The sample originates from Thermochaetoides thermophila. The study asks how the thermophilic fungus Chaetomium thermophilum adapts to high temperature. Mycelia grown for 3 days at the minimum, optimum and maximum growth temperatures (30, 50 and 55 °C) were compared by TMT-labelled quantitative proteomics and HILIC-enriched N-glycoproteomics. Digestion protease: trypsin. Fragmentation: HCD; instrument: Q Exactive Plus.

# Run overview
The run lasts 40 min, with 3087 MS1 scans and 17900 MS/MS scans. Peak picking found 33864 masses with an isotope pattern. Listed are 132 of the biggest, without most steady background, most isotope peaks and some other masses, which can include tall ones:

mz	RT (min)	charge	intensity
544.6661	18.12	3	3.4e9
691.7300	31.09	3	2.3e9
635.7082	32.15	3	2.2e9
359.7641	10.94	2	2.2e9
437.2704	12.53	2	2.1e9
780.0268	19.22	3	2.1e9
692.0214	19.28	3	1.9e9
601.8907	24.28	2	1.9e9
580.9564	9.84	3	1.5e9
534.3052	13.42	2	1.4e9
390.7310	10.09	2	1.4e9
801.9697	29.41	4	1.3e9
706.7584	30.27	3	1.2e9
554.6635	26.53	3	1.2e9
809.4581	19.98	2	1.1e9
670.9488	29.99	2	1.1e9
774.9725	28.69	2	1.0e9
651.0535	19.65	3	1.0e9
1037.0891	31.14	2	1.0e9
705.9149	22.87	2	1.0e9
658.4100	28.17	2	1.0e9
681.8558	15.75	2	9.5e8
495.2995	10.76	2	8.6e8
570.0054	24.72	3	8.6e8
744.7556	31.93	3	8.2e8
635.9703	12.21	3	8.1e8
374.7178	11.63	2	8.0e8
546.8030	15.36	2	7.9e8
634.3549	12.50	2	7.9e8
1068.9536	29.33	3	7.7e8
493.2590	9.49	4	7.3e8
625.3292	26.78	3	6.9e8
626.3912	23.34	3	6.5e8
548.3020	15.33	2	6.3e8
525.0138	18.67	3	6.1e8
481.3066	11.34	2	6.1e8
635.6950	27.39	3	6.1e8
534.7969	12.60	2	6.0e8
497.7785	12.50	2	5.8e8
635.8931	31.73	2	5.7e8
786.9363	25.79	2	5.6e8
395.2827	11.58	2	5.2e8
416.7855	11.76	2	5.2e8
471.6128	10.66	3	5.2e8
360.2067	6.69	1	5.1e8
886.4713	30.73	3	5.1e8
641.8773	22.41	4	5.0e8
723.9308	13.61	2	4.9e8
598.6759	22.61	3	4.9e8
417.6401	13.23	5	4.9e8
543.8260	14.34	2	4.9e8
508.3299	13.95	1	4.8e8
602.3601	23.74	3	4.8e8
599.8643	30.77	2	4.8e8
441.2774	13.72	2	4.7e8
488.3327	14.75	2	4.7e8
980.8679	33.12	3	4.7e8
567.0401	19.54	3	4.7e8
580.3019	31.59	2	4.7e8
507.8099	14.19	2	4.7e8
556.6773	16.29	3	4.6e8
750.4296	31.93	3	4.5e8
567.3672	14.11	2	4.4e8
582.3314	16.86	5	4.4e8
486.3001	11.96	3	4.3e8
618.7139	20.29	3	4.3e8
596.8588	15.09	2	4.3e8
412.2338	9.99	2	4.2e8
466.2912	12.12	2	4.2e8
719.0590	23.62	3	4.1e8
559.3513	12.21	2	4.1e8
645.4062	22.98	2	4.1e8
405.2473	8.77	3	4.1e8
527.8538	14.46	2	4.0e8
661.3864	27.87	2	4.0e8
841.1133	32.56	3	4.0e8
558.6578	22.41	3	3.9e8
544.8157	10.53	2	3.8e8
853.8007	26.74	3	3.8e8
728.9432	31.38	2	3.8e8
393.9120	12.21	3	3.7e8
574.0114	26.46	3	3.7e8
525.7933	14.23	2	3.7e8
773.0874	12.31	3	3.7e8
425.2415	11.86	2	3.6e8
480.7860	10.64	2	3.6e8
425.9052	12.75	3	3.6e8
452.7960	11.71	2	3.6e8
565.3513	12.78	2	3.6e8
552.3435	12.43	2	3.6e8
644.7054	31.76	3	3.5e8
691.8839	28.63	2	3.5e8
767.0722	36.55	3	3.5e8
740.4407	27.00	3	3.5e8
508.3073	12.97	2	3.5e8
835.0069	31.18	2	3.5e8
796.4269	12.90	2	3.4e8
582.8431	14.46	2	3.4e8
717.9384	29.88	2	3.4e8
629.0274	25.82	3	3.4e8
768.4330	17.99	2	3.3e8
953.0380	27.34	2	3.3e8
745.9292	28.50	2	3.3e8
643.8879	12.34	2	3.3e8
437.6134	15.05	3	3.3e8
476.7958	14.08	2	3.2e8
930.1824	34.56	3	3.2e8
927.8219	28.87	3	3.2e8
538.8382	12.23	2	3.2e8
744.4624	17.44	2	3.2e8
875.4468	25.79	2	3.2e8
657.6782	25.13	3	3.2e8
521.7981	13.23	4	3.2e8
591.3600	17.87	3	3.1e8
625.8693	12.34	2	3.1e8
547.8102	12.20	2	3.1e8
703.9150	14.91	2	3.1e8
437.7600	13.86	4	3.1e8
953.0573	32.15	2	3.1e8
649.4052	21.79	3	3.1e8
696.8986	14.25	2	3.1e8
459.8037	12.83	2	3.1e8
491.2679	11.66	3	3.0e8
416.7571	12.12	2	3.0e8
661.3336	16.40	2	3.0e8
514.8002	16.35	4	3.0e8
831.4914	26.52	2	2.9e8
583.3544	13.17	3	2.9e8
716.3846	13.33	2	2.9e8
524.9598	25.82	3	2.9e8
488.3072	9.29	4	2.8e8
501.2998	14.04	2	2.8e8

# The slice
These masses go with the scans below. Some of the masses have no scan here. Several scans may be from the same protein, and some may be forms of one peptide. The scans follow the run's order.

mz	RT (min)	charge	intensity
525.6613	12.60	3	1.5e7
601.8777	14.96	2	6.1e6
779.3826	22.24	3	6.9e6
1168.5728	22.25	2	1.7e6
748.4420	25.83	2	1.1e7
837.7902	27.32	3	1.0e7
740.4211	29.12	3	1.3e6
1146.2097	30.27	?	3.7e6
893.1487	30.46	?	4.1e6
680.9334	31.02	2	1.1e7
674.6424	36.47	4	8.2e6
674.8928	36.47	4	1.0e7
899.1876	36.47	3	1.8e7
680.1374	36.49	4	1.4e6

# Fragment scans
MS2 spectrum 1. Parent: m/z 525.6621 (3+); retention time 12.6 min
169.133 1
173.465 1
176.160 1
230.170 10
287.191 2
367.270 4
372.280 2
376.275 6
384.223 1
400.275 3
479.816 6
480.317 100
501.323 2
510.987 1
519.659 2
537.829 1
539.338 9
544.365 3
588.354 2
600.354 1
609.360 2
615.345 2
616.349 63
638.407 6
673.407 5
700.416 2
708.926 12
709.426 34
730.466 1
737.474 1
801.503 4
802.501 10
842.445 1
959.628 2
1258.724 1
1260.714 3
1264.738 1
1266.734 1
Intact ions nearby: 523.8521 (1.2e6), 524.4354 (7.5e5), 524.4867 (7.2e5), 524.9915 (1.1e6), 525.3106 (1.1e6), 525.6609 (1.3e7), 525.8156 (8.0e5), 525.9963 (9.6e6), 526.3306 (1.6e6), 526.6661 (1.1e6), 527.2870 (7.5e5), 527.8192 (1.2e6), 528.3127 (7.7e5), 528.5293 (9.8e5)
Leading candidate: (+229.16)-GITDPEK(+229.16)K(+229.16) [99%]
Source protein: GMP synthase [glutamine-hydrolyzing] (CTHT_0036600, G0S7K1, Chaetomium thermophilum)
Explained peaks:
* 230.170 = whole tag
* 287.191 = b(1)
* 367.270 = y(2)^2
* 372.280 = a(2)
* 376.275 = y(1)
* 400.275 = b(2)
* 480.317 = y(4)^2
* 501.323 = b(3)
* 519.659 = precursor-H2O^3
* 537.829 = y(5)^2
* 588.354 = y(6)^2
* 600.354 = b(7)^2
* 616.349 = b(4)
* 842.445 = b(6)
* 959.628 = y(4)

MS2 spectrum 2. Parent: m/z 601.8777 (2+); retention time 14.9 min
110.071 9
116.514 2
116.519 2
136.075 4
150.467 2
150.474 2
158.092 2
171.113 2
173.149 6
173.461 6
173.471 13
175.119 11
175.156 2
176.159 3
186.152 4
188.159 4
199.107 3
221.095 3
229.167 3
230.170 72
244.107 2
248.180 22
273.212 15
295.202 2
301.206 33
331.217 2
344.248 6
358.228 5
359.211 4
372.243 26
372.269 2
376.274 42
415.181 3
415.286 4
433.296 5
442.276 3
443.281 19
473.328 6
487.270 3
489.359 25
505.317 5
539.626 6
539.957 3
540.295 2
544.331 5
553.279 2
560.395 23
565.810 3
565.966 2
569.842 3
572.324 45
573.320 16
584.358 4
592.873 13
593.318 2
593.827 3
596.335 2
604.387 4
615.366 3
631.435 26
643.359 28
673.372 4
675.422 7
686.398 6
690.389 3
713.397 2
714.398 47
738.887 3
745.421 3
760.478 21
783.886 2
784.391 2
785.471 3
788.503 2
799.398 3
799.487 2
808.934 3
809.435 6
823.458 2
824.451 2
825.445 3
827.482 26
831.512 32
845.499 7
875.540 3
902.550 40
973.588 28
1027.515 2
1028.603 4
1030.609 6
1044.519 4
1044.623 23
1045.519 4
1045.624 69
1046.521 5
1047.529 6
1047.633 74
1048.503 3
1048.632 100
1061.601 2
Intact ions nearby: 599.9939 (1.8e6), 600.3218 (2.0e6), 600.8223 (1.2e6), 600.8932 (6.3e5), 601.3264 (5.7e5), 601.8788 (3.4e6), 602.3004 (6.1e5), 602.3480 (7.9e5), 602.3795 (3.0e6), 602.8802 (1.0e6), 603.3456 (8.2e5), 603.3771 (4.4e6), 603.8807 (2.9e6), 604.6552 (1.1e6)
Leading candidate: (+229.16)-AAAEAALK(+229.16) [99%]
Source protein: Exosome complex exonuclease rrp6-like protein (CTHT_0016380, G0S289, Chaetomium thermophilum)
Explained peaks:
* 230.170 = whole tag
* 273.212 = a(1)
* 301.206 = b(1)
* 344.248 = a(2)
* 372.243 = b(2)
* 376.274 = y(1)
* 415.286 = a(3)
* 443.281 = b(3)
* 489.359 = y(2)
* 544.331 = a(4)
* 560.395 = y(3)
* 572.324 = b(4)
* 592.873 = precursor-H2O^2
* 615.366 = a(5)
* 631.435 = y(4)
* 643.359 = b(5)
* 686.398 = a(6)
* 714.398 = b(6)
* 760.478 = y(5)
* 799.487 = a(7)
* 827.482 = b(7)
* 831.512 = y(6)
* 902.550 = y(7)

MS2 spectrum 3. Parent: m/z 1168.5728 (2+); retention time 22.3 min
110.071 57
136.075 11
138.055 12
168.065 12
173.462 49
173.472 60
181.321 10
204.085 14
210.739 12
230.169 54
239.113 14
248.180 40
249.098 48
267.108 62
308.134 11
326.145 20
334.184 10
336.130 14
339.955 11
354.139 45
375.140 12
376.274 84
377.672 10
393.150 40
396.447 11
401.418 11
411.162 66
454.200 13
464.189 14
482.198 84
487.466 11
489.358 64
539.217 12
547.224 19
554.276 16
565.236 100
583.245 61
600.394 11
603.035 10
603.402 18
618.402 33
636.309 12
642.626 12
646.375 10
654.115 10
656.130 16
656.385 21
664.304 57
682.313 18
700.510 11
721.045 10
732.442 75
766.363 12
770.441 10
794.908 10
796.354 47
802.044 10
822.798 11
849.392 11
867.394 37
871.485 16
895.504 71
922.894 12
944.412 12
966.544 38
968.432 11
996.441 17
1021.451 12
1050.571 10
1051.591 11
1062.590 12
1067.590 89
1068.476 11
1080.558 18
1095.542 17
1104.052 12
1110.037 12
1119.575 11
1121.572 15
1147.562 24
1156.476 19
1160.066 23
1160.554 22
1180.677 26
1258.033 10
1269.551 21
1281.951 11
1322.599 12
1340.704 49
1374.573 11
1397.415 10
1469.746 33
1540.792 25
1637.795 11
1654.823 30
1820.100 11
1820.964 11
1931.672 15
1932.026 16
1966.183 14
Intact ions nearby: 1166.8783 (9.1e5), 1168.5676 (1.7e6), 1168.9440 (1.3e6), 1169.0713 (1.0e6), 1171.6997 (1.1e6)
Leading candidate: (+42.01)-SHSGATVNAEC(+57.02)ITAYNELK(+229.16) [99%]
Source protein: Cofilin (CTHT_0006070, G0RYB2, Chaetomium thermophilum)
Explained peaks:
* 110.071 = imm(H)
* 136.075 = imm(Y)
* 230.169 = whole tag
* 239.113 = a(2)
* 249.098 = b(2)-H2O
* 267.108 = b(2)
* 326.145 = a(3)
* 336.130 = b(3)-H2O
* 354.139 = b(3)
* 376.274 = y(1)
* 393.150 = b(4)-H2O
* 411.162 = b(4)
* 454.200 = a(5)
* 464.189 = b(5)-H2O
* 482.198 = b(5)
* 489.358 = y(2)
* 565.236 = b(6)-H2O
* 583.245 = b(6)
* 600.394 = y(3)-H2O
* 618.402 = y(3)
* 664.304 = b(7)-H2O
* 682.313 = b(7)
* 732.442 = y(4)
* 796.354 = b(8)
* 849.392 = b(9)-H2O
* 867.394 = b(9)
* 895.504 = y(5)
* 966.544 = y(6)
* 996.441 = b(10)
* 1050.571 = y(7)-NH3
* 1067.590 = y(7)
* 1095.542 = y(18)-NH3^2
* 1104.052 = y(18)^2
* 1156.476 = b(11)
* 1160.066 = precursor-NH3^2
* 1180.677 = y(8)
* 1269.551 = b(12)
* 1340.704 = y(9)
* 1469.746 = y(10)
* 1540.792 = y(11)
* 1637.795 = y(12)-NH3
* 1654.823 = y(12)

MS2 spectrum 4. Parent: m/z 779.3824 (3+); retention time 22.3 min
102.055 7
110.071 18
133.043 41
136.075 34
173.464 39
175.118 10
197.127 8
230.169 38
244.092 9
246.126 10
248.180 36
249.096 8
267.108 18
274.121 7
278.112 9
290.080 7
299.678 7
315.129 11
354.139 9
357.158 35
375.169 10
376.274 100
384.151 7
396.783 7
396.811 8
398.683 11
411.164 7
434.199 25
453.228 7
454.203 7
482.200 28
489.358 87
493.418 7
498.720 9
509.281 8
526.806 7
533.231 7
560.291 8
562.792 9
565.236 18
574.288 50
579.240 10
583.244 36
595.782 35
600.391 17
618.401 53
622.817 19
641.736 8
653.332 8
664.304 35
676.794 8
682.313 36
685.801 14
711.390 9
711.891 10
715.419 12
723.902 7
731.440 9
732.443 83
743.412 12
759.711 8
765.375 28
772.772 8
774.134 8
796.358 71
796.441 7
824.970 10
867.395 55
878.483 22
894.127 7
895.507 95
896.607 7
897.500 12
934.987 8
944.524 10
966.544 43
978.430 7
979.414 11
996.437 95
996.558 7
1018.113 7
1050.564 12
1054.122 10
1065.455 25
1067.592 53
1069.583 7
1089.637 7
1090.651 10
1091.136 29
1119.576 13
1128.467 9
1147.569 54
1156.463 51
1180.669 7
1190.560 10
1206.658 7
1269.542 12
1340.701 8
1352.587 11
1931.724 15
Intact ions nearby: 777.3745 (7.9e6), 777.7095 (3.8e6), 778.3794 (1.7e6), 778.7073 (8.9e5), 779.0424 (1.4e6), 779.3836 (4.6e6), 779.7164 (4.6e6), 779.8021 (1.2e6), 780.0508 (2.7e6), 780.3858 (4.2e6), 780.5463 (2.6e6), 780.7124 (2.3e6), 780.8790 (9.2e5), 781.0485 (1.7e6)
Same neutral mass as scan 3, at another charge and at about the same time. The peaks in common include scan 3's y(2), y(3), y(4), y(5), y(6), y(7), y(8) and y(9).
Leading candidate: (+42.01)-SHSGATVNAEC(+57.02)ITAYNELK(+229.16) [99%]
Source protein: Cofilin (CTHT_0006070, G0RYB2, Chaetomium thermophilum)
Explained peaks:
* 102.055 = a(1)
* 110.071 = imm(H)
* 133.043 = imm(C(cam))
* 136.075 = imm(Y)
* 230.169 = whole tag
* 244.092 = int NE
* 246.126 = int C(+57.02)I-CO
* 249.096 = b(2)-H2O
* 267.108 = b(2)
* 274.121 = int C(+57.02)I
* 278.112 = int YN
* 290.080 = int EC(+57.02)
* 315.129 = int NAE
* 354.139 = b(3)
* 357.158 = int C(+57.02)IT-H2O
* 375.169 = int C(+57.02)IT
* 376.274 = y(1)
* 398.683 = b(8)^2
* 411.164 = b(4)
* 434.199 = b(9)^2
* 454.203 = a(5)
* 482.200 = b(5)
* 489.358 = y(2)
* 498.720 = b(10)^2
* 565.236 = b(6)-H2O
* 583.244 = b(6)
* 600.391 = y(3)-H2O
* 618.401 = y(3)
* 664.304 = b(7)-H2O
* 676.794 = b(13)-H2O^2
* 682.313 = b(7)
* 685.801 = b(13)^2
* 715.419 = y(4)-NH3
* 732.443 = y(4)
* 796.358 = b(8)
* 867.395 = b(9)
* 878.483 = y(5)-NH3
* 895.507 = y(5)
* 966.544 = y(6)
* 978.430 = b(10)-H2O
* 979.414 = b(10)-NH3
* 996.437 = b(10)
* 1050.564 = y(7)-NH3
* 1067.592 = y(7)
* 1128.467 = a(11)
* 1156.463 = b(11)
* 1180.669 = y(8)
* 1269.542 = b(12)
* 1340.701 = y(9)
* 1352.587 = b(13)-H2O

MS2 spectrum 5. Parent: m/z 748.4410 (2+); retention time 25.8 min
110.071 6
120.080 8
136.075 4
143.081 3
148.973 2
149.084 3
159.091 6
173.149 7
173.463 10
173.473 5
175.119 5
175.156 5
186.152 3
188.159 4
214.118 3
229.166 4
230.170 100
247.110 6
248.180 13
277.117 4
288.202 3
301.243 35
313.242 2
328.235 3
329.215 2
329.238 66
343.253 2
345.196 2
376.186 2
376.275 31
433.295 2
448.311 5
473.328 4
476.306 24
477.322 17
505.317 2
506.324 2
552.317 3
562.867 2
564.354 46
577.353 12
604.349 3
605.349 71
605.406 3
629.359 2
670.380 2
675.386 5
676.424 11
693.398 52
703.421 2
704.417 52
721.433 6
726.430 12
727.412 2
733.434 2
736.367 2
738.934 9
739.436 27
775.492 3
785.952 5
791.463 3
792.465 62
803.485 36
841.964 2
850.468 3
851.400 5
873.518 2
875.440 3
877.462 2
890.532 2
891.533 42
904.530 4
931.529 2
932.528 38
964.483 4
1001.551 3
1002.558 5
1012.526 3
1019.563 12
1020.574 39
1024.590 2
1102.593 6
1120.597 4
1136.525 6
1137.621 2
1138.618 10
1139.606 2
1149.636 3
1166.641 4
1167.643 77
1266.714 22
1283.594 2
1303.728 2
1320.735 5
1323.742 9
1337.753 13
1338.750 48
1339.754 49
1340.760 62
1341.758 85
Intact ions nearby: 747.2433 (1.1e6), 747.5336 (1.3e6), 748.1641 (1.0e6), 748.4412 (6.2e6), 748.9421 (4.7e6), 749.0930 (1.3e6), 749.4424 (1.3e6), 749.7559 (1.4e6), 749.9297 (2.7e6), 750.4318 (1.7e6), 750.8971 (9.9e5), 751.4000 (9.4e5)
Leading candidate: (+229.16)-VFEVVESTK(+229.16) [99%]
Source protein: 3'(2'),5'-bisphosphate nucleotidase (CTHT_0019330, G0S319, Chaetomium thermophilum)
Explained peaks:
* 120.080 = imm(F)
* 230.170 = whole tag
* 277.117 = int FE
* 301.243 = a(1)
* 329.238 = b(1)
* 376.186 = int FEV
* 376.275 = y(1)
* 448.311 = a(2)
* 476.306 = b(2)
* 477.322 = y(2)
* 564.354 = y(3)
* 577.353 = a(3)
* 605.349 = b(3)
* 675.386 = y(4)-H2O
* 676.424 = a(4)
* 693.398 = y(4)
* 704.417 = b(4)
* 739.436 = precursor-H2O^2
* 775.492 = a(5)
* 792.465 = y(5)
* 803.485 = b(5)
* 873.518 = y(6)-H2O
* 891.533 = y(6)
* 904.530 = a(6)
* 932.528 = b(6)
* 1001.551 = b(7)-H2O
* 1002.558 = y(7)-H2O
* 1019.563 = b(7)
* 1020.574 = y(7)
* 1102.593 = b(8)-H2O
* 1120.597 = b(8)
* 1149.636 = y(8)-H2O
* 1167.643 = y(8)

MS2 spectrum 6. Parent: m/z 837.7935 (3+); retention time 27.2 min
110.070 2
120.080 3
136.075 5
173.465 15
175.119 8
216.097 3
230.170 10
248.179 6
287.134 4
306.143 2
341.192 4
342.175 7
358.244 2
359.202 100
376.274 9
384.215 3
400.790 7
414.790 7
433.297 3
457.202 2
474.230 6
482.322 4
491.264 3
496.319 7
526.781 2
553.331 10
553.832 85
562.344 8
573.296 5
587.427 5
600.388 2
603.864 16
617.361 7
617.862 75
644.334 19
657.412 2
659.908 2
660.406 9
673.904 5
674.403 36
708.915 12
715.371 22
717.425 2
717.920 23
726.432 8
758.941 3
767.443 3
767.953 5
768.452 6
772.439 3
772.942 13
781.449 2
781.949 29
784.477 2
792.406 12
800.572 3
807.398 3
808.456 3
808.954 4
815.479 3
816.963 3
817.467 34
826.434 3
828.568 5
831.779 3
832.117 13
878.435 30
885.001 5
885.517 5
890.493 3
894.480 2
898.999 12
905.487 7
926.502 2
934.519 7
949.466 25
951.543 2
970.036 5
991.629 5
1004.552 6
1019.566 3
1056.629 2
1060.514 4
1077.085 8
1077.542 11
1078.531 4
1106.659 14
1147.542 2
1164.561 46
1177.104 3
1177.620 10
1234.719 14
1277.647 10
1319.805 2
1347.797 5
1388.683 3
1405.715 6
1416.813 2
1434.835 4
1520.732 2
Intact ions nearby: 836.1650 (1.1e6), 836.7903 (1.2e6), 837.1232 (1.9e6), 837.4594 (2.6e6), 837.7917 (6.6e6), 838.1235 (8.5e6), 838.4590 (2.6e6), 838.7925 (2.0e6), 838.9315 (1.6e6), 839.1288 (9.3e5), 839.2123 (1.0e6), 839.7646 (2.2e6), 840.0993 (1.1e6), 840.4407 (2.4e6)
Leading candidate: (+229.16)-K(+229.16)AGLYDQISQAYAAVDPSR [99%]
Source protein: GMP synthase [glutamine-hydrolyzing] (CTHT_0036600, G0S7K1, Chaetomium thermophilum)
Explained peaks:
* 136.075 = imm(Y)
* 175.119 = y(1)
* 216.097 = int SQ
* 230.170 = whole tag
* 287.134 = int SQA
* 306.143 = int AYA
* 341.192 = y(3)-H2O
* 342.175 = y(3)-NH3
* 358.244 = b(3)^2
* 359.202 = y(3)
* 414.790 = b(4)^2
* 457.202 = y(4)-NH3
* 474.230 = y(4)
* 496.319 = b(5)^2
* 553.832 = b(6)^2
* 573.296 = y(5)
* 587.427 = b(1)
* 617.862 = b(7)^2
* 644.334 = y(6)
* 674.403 = b(8)^2
* 708.915 = b(9)-H2O^2
* 715.371 = y(7)
* 717.920 = b(9)^2
* 772.942 = b(10)-H2O^2
* 781.949 = b(10)^2
* 800.572 = a(4)
* 808.456 = b(11)-H2O^2
* 808.954 = b(11)-NH3^2
* 817.467 = b(11)^2
* 828.568 = b(4)
* 831.779 = precursor-H2O^3
* 832.117 = precursor-NH3^3
* 878.435 = y(8)
* 890.493 = b(12)-NH3^2
* 898.999 = b(12)^2
* 934.519 = b(13)^2
* 949.466 = y(9)
* 970.036 = b(14)^2
* 991.629 = b(5)
* 1019.566 = b(15)^2
* 1077.085 = b(16)^2
* 1106.659 = b(6)
* 1147.542 = y(11)-NH3
* 1164.561 = y(11)
* 1234.719 = b(7)
* 1277.647 = y(12)
* 1319.805 = a(8)
* 1347.797 = b(8)
* 1388.683 = y(13)-NH3
* 1405.715 = y(13)
* 1416.813 = b(9)-H2O
* 1434.835 = b(9)
* 1520.732 = y(14)

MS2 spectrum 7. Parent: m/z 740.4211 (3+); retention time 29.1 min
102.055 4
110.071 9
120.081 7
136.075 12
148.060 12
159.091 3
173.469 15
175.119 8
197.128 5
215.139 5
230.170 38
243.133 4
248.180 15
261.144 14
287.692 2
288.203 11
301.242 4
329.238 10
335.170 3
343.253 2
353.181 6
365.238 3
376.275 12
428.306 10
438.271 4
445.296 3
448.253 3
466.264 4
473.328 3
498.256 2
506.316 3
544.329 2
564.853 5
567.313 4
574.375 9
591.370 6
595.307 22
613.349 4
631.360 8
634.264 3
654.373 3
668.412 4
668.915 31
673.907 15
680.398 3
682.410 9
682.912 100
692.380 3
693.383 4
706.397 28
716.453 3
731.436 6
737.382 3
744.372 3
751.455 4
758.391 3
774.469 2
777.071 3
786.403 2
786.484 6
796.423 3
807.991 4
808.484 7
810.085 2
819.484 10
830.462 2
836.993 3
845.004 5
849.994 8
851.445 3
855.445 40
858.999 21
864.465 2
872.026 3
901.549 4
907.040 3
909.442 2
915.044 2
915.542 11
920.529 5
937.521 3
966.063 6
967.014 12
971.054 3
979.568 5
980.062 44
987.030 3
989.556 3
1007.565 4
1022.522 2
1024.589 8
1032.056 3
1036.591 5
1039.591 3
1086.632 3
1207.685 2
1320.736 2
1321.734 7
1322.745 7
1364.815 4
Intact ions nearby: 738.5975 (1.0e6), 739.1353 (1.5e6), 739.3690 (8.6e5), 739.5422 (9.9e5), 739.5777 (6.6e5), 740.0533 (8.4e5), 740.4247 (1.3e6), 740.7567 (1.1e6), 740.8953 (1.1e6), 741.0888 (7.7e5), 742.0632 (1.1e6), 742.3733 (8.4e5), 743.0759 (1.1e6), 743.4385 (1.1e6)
Leading candidate: (+229.16)-VVYDITSK(+229.16)PPGTIELE [99%]
Source protein: GMP synthase [glutamine-hydrolyzing] (CTHT_0036600, G0S7K1, Chaetomium thermophilum)
Explained peaks:
* 102.055 = imm(E)
* 136.075 = imm(Y)
* 148.060 = y(1)
* 197.128 = int IT-H2O
* 215.139 = int IT
* 230.170 = whole tag
* 243.133 = y(2)-H2O
* 261.144 = y(2)
* 301.242 = a(1)
* 329.238 = b(1)
* 353.181 = int PPGT
* 428.306 = b(2)
* 445.296 = int SK(+229.16)
* 466.264 = int PPGTI
* 498.256 = int PGTIE
* 591.370 = b(3)
* 595.307 = int PPGTIE
* 673.907 = b(8)-H2O^2
* 682.912 = b(8)^2
* 692.380 = y(11)-NH3^2
* 706.397 = b(4)
* 731.436 = b(9)^2
* 758.391 = y(7)
* 819.484 = b(5)
* 849.994 = b(12)-H2O^2
* 855.445 = y(8)
* 858.999 = b(12)^2
* 915.542 = b(13)^2
* 920.529 = b(6)
* 971.054 = b(14)-H2O^2
* 979.568 = a(7)
* 980.062 = b(14)^2
* 989.556 = b(7)-H2O
* 1007.565 = b(7)
* 1364.815 = b(8)

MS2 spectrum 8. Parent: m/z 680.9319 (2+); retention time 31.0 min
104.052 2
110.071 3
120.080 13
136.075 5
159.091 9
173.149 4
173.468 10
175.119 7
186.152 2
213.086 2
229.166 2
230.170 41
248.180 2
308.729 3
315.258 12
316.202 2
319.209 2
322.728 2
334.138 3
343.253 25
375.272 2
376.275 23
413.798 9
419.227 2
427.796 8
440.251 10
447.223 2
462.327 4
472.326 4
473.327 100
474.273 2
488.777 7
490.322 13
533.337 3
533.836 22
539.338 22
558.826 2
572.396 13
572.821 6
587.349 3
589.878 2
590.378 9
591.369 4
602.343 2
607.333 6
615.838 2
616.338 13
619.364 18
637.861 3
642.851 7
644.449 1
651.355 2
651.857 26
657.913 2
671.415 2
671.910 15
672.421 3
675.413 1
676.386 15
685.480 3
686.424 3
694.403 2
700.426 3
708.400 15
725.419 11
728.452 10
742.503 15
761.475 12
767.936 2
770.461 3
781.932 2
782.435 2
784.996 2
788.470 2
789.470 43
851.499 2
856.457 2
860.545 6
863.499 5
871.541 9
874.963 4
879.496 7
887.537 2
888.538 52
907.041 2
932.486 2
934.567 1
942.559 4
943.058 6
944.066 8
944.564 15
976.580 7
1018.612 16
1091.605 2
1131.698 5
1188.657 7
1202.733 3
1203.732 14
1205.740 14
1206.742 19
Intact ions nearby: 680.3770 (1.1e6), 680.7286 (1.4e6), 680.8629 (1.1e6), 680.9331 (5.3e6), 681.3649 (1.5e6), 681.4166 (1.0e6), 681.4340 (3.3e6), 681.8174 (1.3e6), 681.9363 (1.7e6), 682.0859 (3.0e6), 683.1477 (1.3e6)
Leading candidate: (+229.16)-LFEGLVPK(+229.16) [99%]
Source protein: 3'(2'),5'-bisphosphate nucleotidase (CTHT_0019330, G0S319, Chaetomium thermophilum)
Explained peaks:
* 120.080 = imm(F)
* 230.170 = whole tag
* 315.258 = a(1)
* 334.138 = int FEG
* 343.253 = b(1)
* 376.275 = y(1)
* 447.223 = int FEGL
* 462.327 = a(2)
* 473.327 = y(2)
* 490.322 = b(2)
* 572.396 = y(3)
* 591.369 = a(3)
* 619.364 = b(3)
* 672.421 = precursor-NH3^2
* 676.386 = b(4)
* 685.480 = y(4)
* 742.503 = y(5)
* 761.475 = a(5)
* 789.470 = b(5)
* 860.545 = a(6)
* 871.541 = y(6)
* 888.538 = b(6)
* 1018.612 = y(7)

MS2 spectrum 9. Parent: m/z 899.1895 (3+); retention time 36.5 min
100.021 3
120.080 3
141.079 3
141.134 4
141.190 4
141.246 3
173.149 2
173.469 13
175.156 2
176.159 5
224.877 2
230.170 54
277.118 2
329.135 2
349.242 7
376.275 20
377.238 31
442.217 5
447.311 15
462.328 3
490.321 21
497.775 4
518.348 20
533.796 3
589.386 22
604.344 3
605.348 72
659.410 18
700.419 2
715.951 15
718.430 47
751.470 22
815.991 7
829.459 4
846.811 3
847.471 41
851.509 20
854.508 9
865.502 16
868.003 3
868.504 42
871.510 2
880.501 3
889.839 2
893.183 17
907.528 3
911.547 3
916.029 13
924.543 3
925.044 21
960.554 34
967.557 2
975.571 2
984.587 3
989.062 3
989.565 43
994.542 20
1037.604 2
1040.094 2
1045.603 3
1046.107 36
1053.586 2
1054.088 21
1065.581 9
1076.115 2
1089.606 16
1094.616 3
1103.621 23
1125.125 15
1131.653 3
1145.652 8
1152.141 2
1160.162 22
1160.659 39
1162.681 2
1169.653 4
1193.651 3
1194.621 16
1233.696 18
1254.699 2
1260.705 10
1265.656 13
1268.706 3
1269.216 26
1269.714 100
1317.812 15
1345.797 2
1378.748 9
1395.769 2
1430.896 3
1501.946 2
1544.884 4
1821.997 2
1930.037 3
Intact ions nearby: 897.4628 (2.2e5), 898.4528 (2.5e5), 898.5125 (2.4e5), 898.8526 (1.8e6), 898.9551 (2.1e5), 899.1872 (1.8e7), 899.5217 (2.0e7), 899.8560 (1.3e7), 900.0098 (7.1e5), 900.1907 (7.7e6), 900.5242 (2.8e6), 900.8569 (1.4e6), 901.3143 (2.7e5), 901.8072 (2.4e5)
Leading candidate: (+229.16)-FIDIFEAEAIK(+229.16)IEEAAAK(+229.16) [99%]
Source protein: GMP synthase [glutamine-hydrolyzing] (CTHT_0036600, G0S7K1, Chaetomium thermophilum)
Explained peaks:
* 120.080 = imm(F)
* 230.170 = whole tag
* 277.118 = int FE
* 349.242 = a(1)
* 376.275 = y(1)
* 377.238 = b(1)
* 447.311 = y(2)
* 462.328 = a(2)
* 490.321 = b(2)
* 518.348 = y(3)
* 589.386 = y(4)
* 605.348 = b(3)
* 659.410 = y(8)^2
* 700.419 = b(4)-H2O
* 715.951 = y(9)^2
* 718.430 = b(4)
* 751.470 = y(10)^2
* 815.991 = y(11)^2
* 829.459 = y(6)-H2O
* 847.471 = y(6)
* 851.509 = y(12)^2
* 865.502 = b(5)
* 868.504 = b(11)^2
* 893.183 = precursor-H2O^3
* 916.029 = y(13)^2
* 925.044 = b(12)^2
* 960.554 = y(7)
* 989.565 = b(13)^2
* 994.542 = b(6)
* 1046.107 = y(15)^2
* 1054.088 = b(14)^2
* 1065.581 = b(7)
* 1089.606 = b(15)^2
* 1094.616 = y(16)-H2O^2
* 1103.621 = y(16)^2
* 1125.125 = b(16)^2
* 1152.141 = b(17)-NH3^2
* 1160.162 = y(17)^2
* 1160.659 = y(17)^2 13C
* 1194.621 = b(8)
* 1265.656 = b(9)
* 1317.812 = y(8)
* 1378.748 = b(10)
* 1430.896 = y(9)

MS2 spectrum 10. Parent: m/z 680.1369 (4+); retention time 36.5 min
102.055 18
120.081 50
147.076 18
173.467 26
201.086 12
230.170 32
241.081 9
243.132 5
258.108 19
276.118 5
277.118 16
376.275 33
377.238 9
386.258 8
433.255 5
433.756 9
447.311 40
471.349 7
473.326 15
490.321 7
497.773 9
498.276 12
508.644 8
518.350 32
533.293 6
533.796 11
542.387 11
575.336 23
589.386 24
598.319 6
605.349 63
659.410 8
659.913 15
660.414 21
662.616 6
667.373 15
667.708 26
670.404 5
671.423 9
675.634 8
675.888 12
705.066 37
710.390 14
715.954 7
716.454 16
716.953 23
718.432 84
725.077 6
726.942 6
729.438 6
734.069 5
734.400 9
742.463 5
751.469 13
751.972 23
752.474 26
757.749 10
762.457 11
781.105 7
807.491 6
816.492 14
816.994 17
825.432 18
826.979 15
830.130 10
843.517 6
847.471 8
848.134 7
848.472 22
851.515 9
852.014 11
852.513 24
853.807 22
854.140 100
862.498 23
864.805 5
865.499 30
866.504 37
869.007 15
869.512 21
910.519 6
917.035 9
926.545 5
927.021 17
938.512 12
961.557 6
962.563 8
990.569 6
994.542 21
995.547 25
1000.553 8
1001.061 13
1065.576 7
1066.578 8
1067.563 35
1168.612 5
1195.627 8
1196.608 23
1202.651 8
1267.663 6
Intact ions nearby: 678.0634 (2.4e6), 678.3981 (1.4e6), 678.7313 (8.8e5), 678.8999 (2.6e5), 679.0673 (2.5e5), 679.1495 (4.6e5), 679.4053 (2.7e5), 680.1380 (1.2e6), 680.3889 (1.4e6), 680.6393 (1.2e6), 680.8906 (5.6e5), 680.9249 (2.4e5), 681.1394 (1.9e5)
Relative to scan 9, this peptide measures about 21.97 Da heavier. Shared peaks include scan 9's y(1), y(2), y(3), y(4), y(6), y(8)^2, y(9)^2 and y(10)^2. Shifted by that mass, divided by the ion's charge: that scan's b(13)^2 to 1000.553, y(11)^2 to 826.979, y(12)^2 to 862.498, y(13)^2 to 927.021.
Leading candidate: (+229.16)-FIDIFEAEAIK(+229.16)IEEAAAK(+229.16), carrying a sodium ion in place of a proton (+21.982 Da) at an undetermined site [90%]
Source protein: GMP synthase [glutamine-hydrolyzing] (CTHT_0036600, G0S7K1, Chaetomium thermophilum)
Explained peaks:
* 102.055 = imm(E)
* 120.081 = imm(F)
* 230.170 = whole tag
* 376.275 = y(1)
* 377.238 = b(1)
* 447.311 = y(2)
* 490.321 = b(2)
* 518.350 = y(3)
* 542.387 = int AIK(+229.16)
* 575.336 = y(12)^3
* 589.386 = y(4)
* 605.349 = b(3)
* 659.410 = y(8)^2
* 667.373 = y(14)^3
* 667.708 = y(14)^3 13C
* 675.634 = precursor-H2O^4
* 675.888 = precursor-NH3^4
* 705.066 = y(15)^3
* 715.954 = y(9)^2
* 718.432 = b(4)
* 729.438 = int K(+229.16)IEE
* 742.463 = y(10)-H2O^2
* 751.469 = y(10)^2
* 751.972 = y(10)^2 13C
* 752.474 = y(10)^2 13C2
* 781.105 = y(17)^3
* 826.979 = y(11)^2
* 847.471 = y(6)
* 862.498 = y(12)^2
* 865.499 = b(5)
* 927.021 = y(13)^2
* 994.542 = b(6)
* 995.547 = b(6) 13C
* 1000.553 = b(13)^2
* 1001.061 = b(13)^2 13C
* 1065.576 = b(7)
* 1066.578 = b(7) 13C

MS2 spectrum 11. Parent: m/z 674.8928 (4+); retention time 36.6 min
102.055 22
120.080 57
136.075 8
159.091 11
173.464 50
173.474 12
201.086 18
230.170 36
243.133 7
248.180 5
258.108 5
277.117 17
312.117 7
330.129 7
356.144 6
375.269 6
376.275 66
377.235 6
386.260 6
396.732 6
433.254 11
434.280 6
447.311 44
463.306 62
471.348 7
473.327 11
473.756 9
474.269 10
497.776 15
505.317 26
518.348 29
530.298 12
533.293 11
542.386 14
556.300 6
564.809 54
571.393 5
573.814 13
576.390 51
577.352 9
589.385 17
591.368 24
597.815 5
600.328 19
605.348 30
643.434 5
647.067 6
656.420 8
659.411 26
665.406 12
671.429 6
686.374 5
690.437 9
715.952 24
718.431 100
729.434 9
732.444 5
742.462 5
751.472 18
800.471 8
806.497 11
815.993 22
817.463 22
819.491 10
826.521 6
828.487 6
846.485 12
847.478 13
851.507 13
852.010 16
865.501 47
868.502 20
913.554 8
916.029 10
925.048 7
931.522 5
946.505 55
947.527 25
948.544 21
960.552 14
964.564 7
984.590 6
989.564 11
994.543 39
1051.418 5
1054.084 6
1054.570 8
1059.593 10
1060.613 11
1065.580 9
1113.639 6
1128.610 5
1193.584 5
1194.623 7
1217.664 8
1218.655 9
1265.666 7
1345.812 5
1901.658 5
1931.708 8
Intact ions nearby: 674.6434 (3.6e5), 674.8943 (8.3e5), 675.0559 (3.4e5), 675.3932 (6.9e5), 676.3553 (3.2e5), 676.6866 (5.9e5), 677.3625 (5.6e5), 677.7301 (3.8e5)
Leading candidate: (+229.16)-FIDIFEAEAIK(+229.16)IEEAAAK(+229.16) as its M+1 isotope [99%]
Source protein: GMP synthase [glutamine-hydrolyzing] (CTHT_0036600, G0S7K1, Chaetomium thermophilum)
Explained peaks:
* 102.055 = imm(E)
* 120.080 = imm(F)
* 201.086 = int EA
* 230.170 = whole tag
* 243.133 = int IE
* 277.117 = int FE
* 312.117 = int EAE-H2O
* 330.129 = int EAE
* 376.275 = y(1)
* 377.235 = b(1)
* 447.311 = y(2)
* 471.348 = int IK(+229.16)
* 518.348 = y(3)
* 542.386 = int AIK(+229.16)
* 577.352 = a(3)
* 589.385 = y(4)
* 605.348 = b(3)
* 659.411 = y(8)^2
* 671.429 = int EAIK(+229.16)
* 690.437 = a(4)
* 715.952 = y(9)^2
* 718.431 = b(4)
* 729.434 = int K(+229.16)IEE
* 742.462 = y(10)-H2O^2
* 751.472 = y(10)^2
* 815.993 = y(11)^2
* 847.478 = y(6)
* 851.507 = y(12)^2
* 852.010 = y(12)^2 13C
* 865.501 = b(5)
* 868.502 = b(11)^2
* 916.029 = y(13)^2
* 925.048 = b(12)^2
* 960.552 = y(7)
* 989.564 = b(13)^2
* 994.543 = b(6)
* 1054.084 = b(14)^2
* 1065.580 = b(7)
* 1194.623 = b(8)
* 1265.666 = b(9)

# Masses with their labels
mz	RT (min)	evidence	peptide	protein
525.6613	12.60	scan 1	(+229.16)-GITDPEK(+229.16)K(+229.16)	GMP synthase [glutamine-hydrolyzing] (G0S7K1)
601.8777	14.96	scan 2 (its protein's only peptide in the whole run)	(+229.16)-AAAEAALK(+229.16)	Exosome complex exonuclease rrp6-like protein (G0S289) (rests on one peptide)
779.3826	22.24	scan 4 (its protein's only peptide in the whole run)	(+42.01)-SHSGATVNAEC(+57.02)ITAYNELK(+229.16)	Cofilin (G0RYB2) (rests on one peptide)
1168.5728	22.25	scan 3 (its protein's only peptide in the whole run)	(+42.01)-SHSGATVNAEC(+57.02)ITAYNELK(+229.16)	Cofilin (G0RYB2) (rests on one peptide)
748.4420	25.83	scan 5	(+229.16)-VFEVVESTK(+229.16)	3'(2'),5'-bisphosphate nucleotidase (G0S319)
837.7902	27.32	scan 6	(+229.16)-K(+229.16)AGLYDQISQAYAAVDPSR	GMP synthase [glutamine-hydrolyzing] (G0S7K1)
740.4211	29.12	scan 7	(+229.16)-VVYDITSK(+229.16)PPGTIELE	GMP synthase [glutamine-hydrolyzing] (G0S7K1)
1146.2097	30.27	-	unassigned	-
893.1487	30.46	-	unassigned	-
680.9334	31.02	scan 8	(+229.16)-LFEGLVPK(+229.16)	3'(2'),5'-bisphosphate nucleotidase (G0S319)
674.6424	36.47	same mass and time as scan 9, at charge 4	(+229.16)-FIDIFEAEAIK(+229.16)IEEAAAK(+229.16)	GMP synthase [glutamine-hydrolyzing] (G0S7K1)
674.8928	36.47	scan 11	(+229.16)-FIDIFEAEAIK(+229.16)IEEAAAK(+229.16) as its M+1 isotope	GMP synthase [glutamine-hydrolyzing] (G0S7K1)
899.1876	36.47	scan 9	(+229.16)-FIDIFEAEAIK(+229.16)IEEAAAK(+229.16)	GMP synthase [glutamine-hydrolyzing] (G0S7K1)
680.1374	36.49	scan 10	(+229.16)-FIDIFEAEAIK(+229.16)IEEAAAK(+229.16) plus a sodium ion in place of a proton (+21.982 Da), site not determined	GMP synthase [glutamine-hydrolyzing] (G0S7K1)

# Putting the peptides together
- Scans 1, 6, 7, 9, 10 and 11: 4 peptides of GMP synthase [glutamine-hydrolyzing] (CTHT_0036600, G0S7K1, Chaetomium thermophilum). These scans cover residues 298-305, 313-330, 450-468 and 523-538 of its 538 residues.
- Scans 5 and 8: 2 peptides of 3'(2'),5'-bisphosphate nucleotidase (CTHT_0019330, G0S319, Chaetomium thermophilum). These scans cover residues 127-135 and 160-167 of its 441 residues.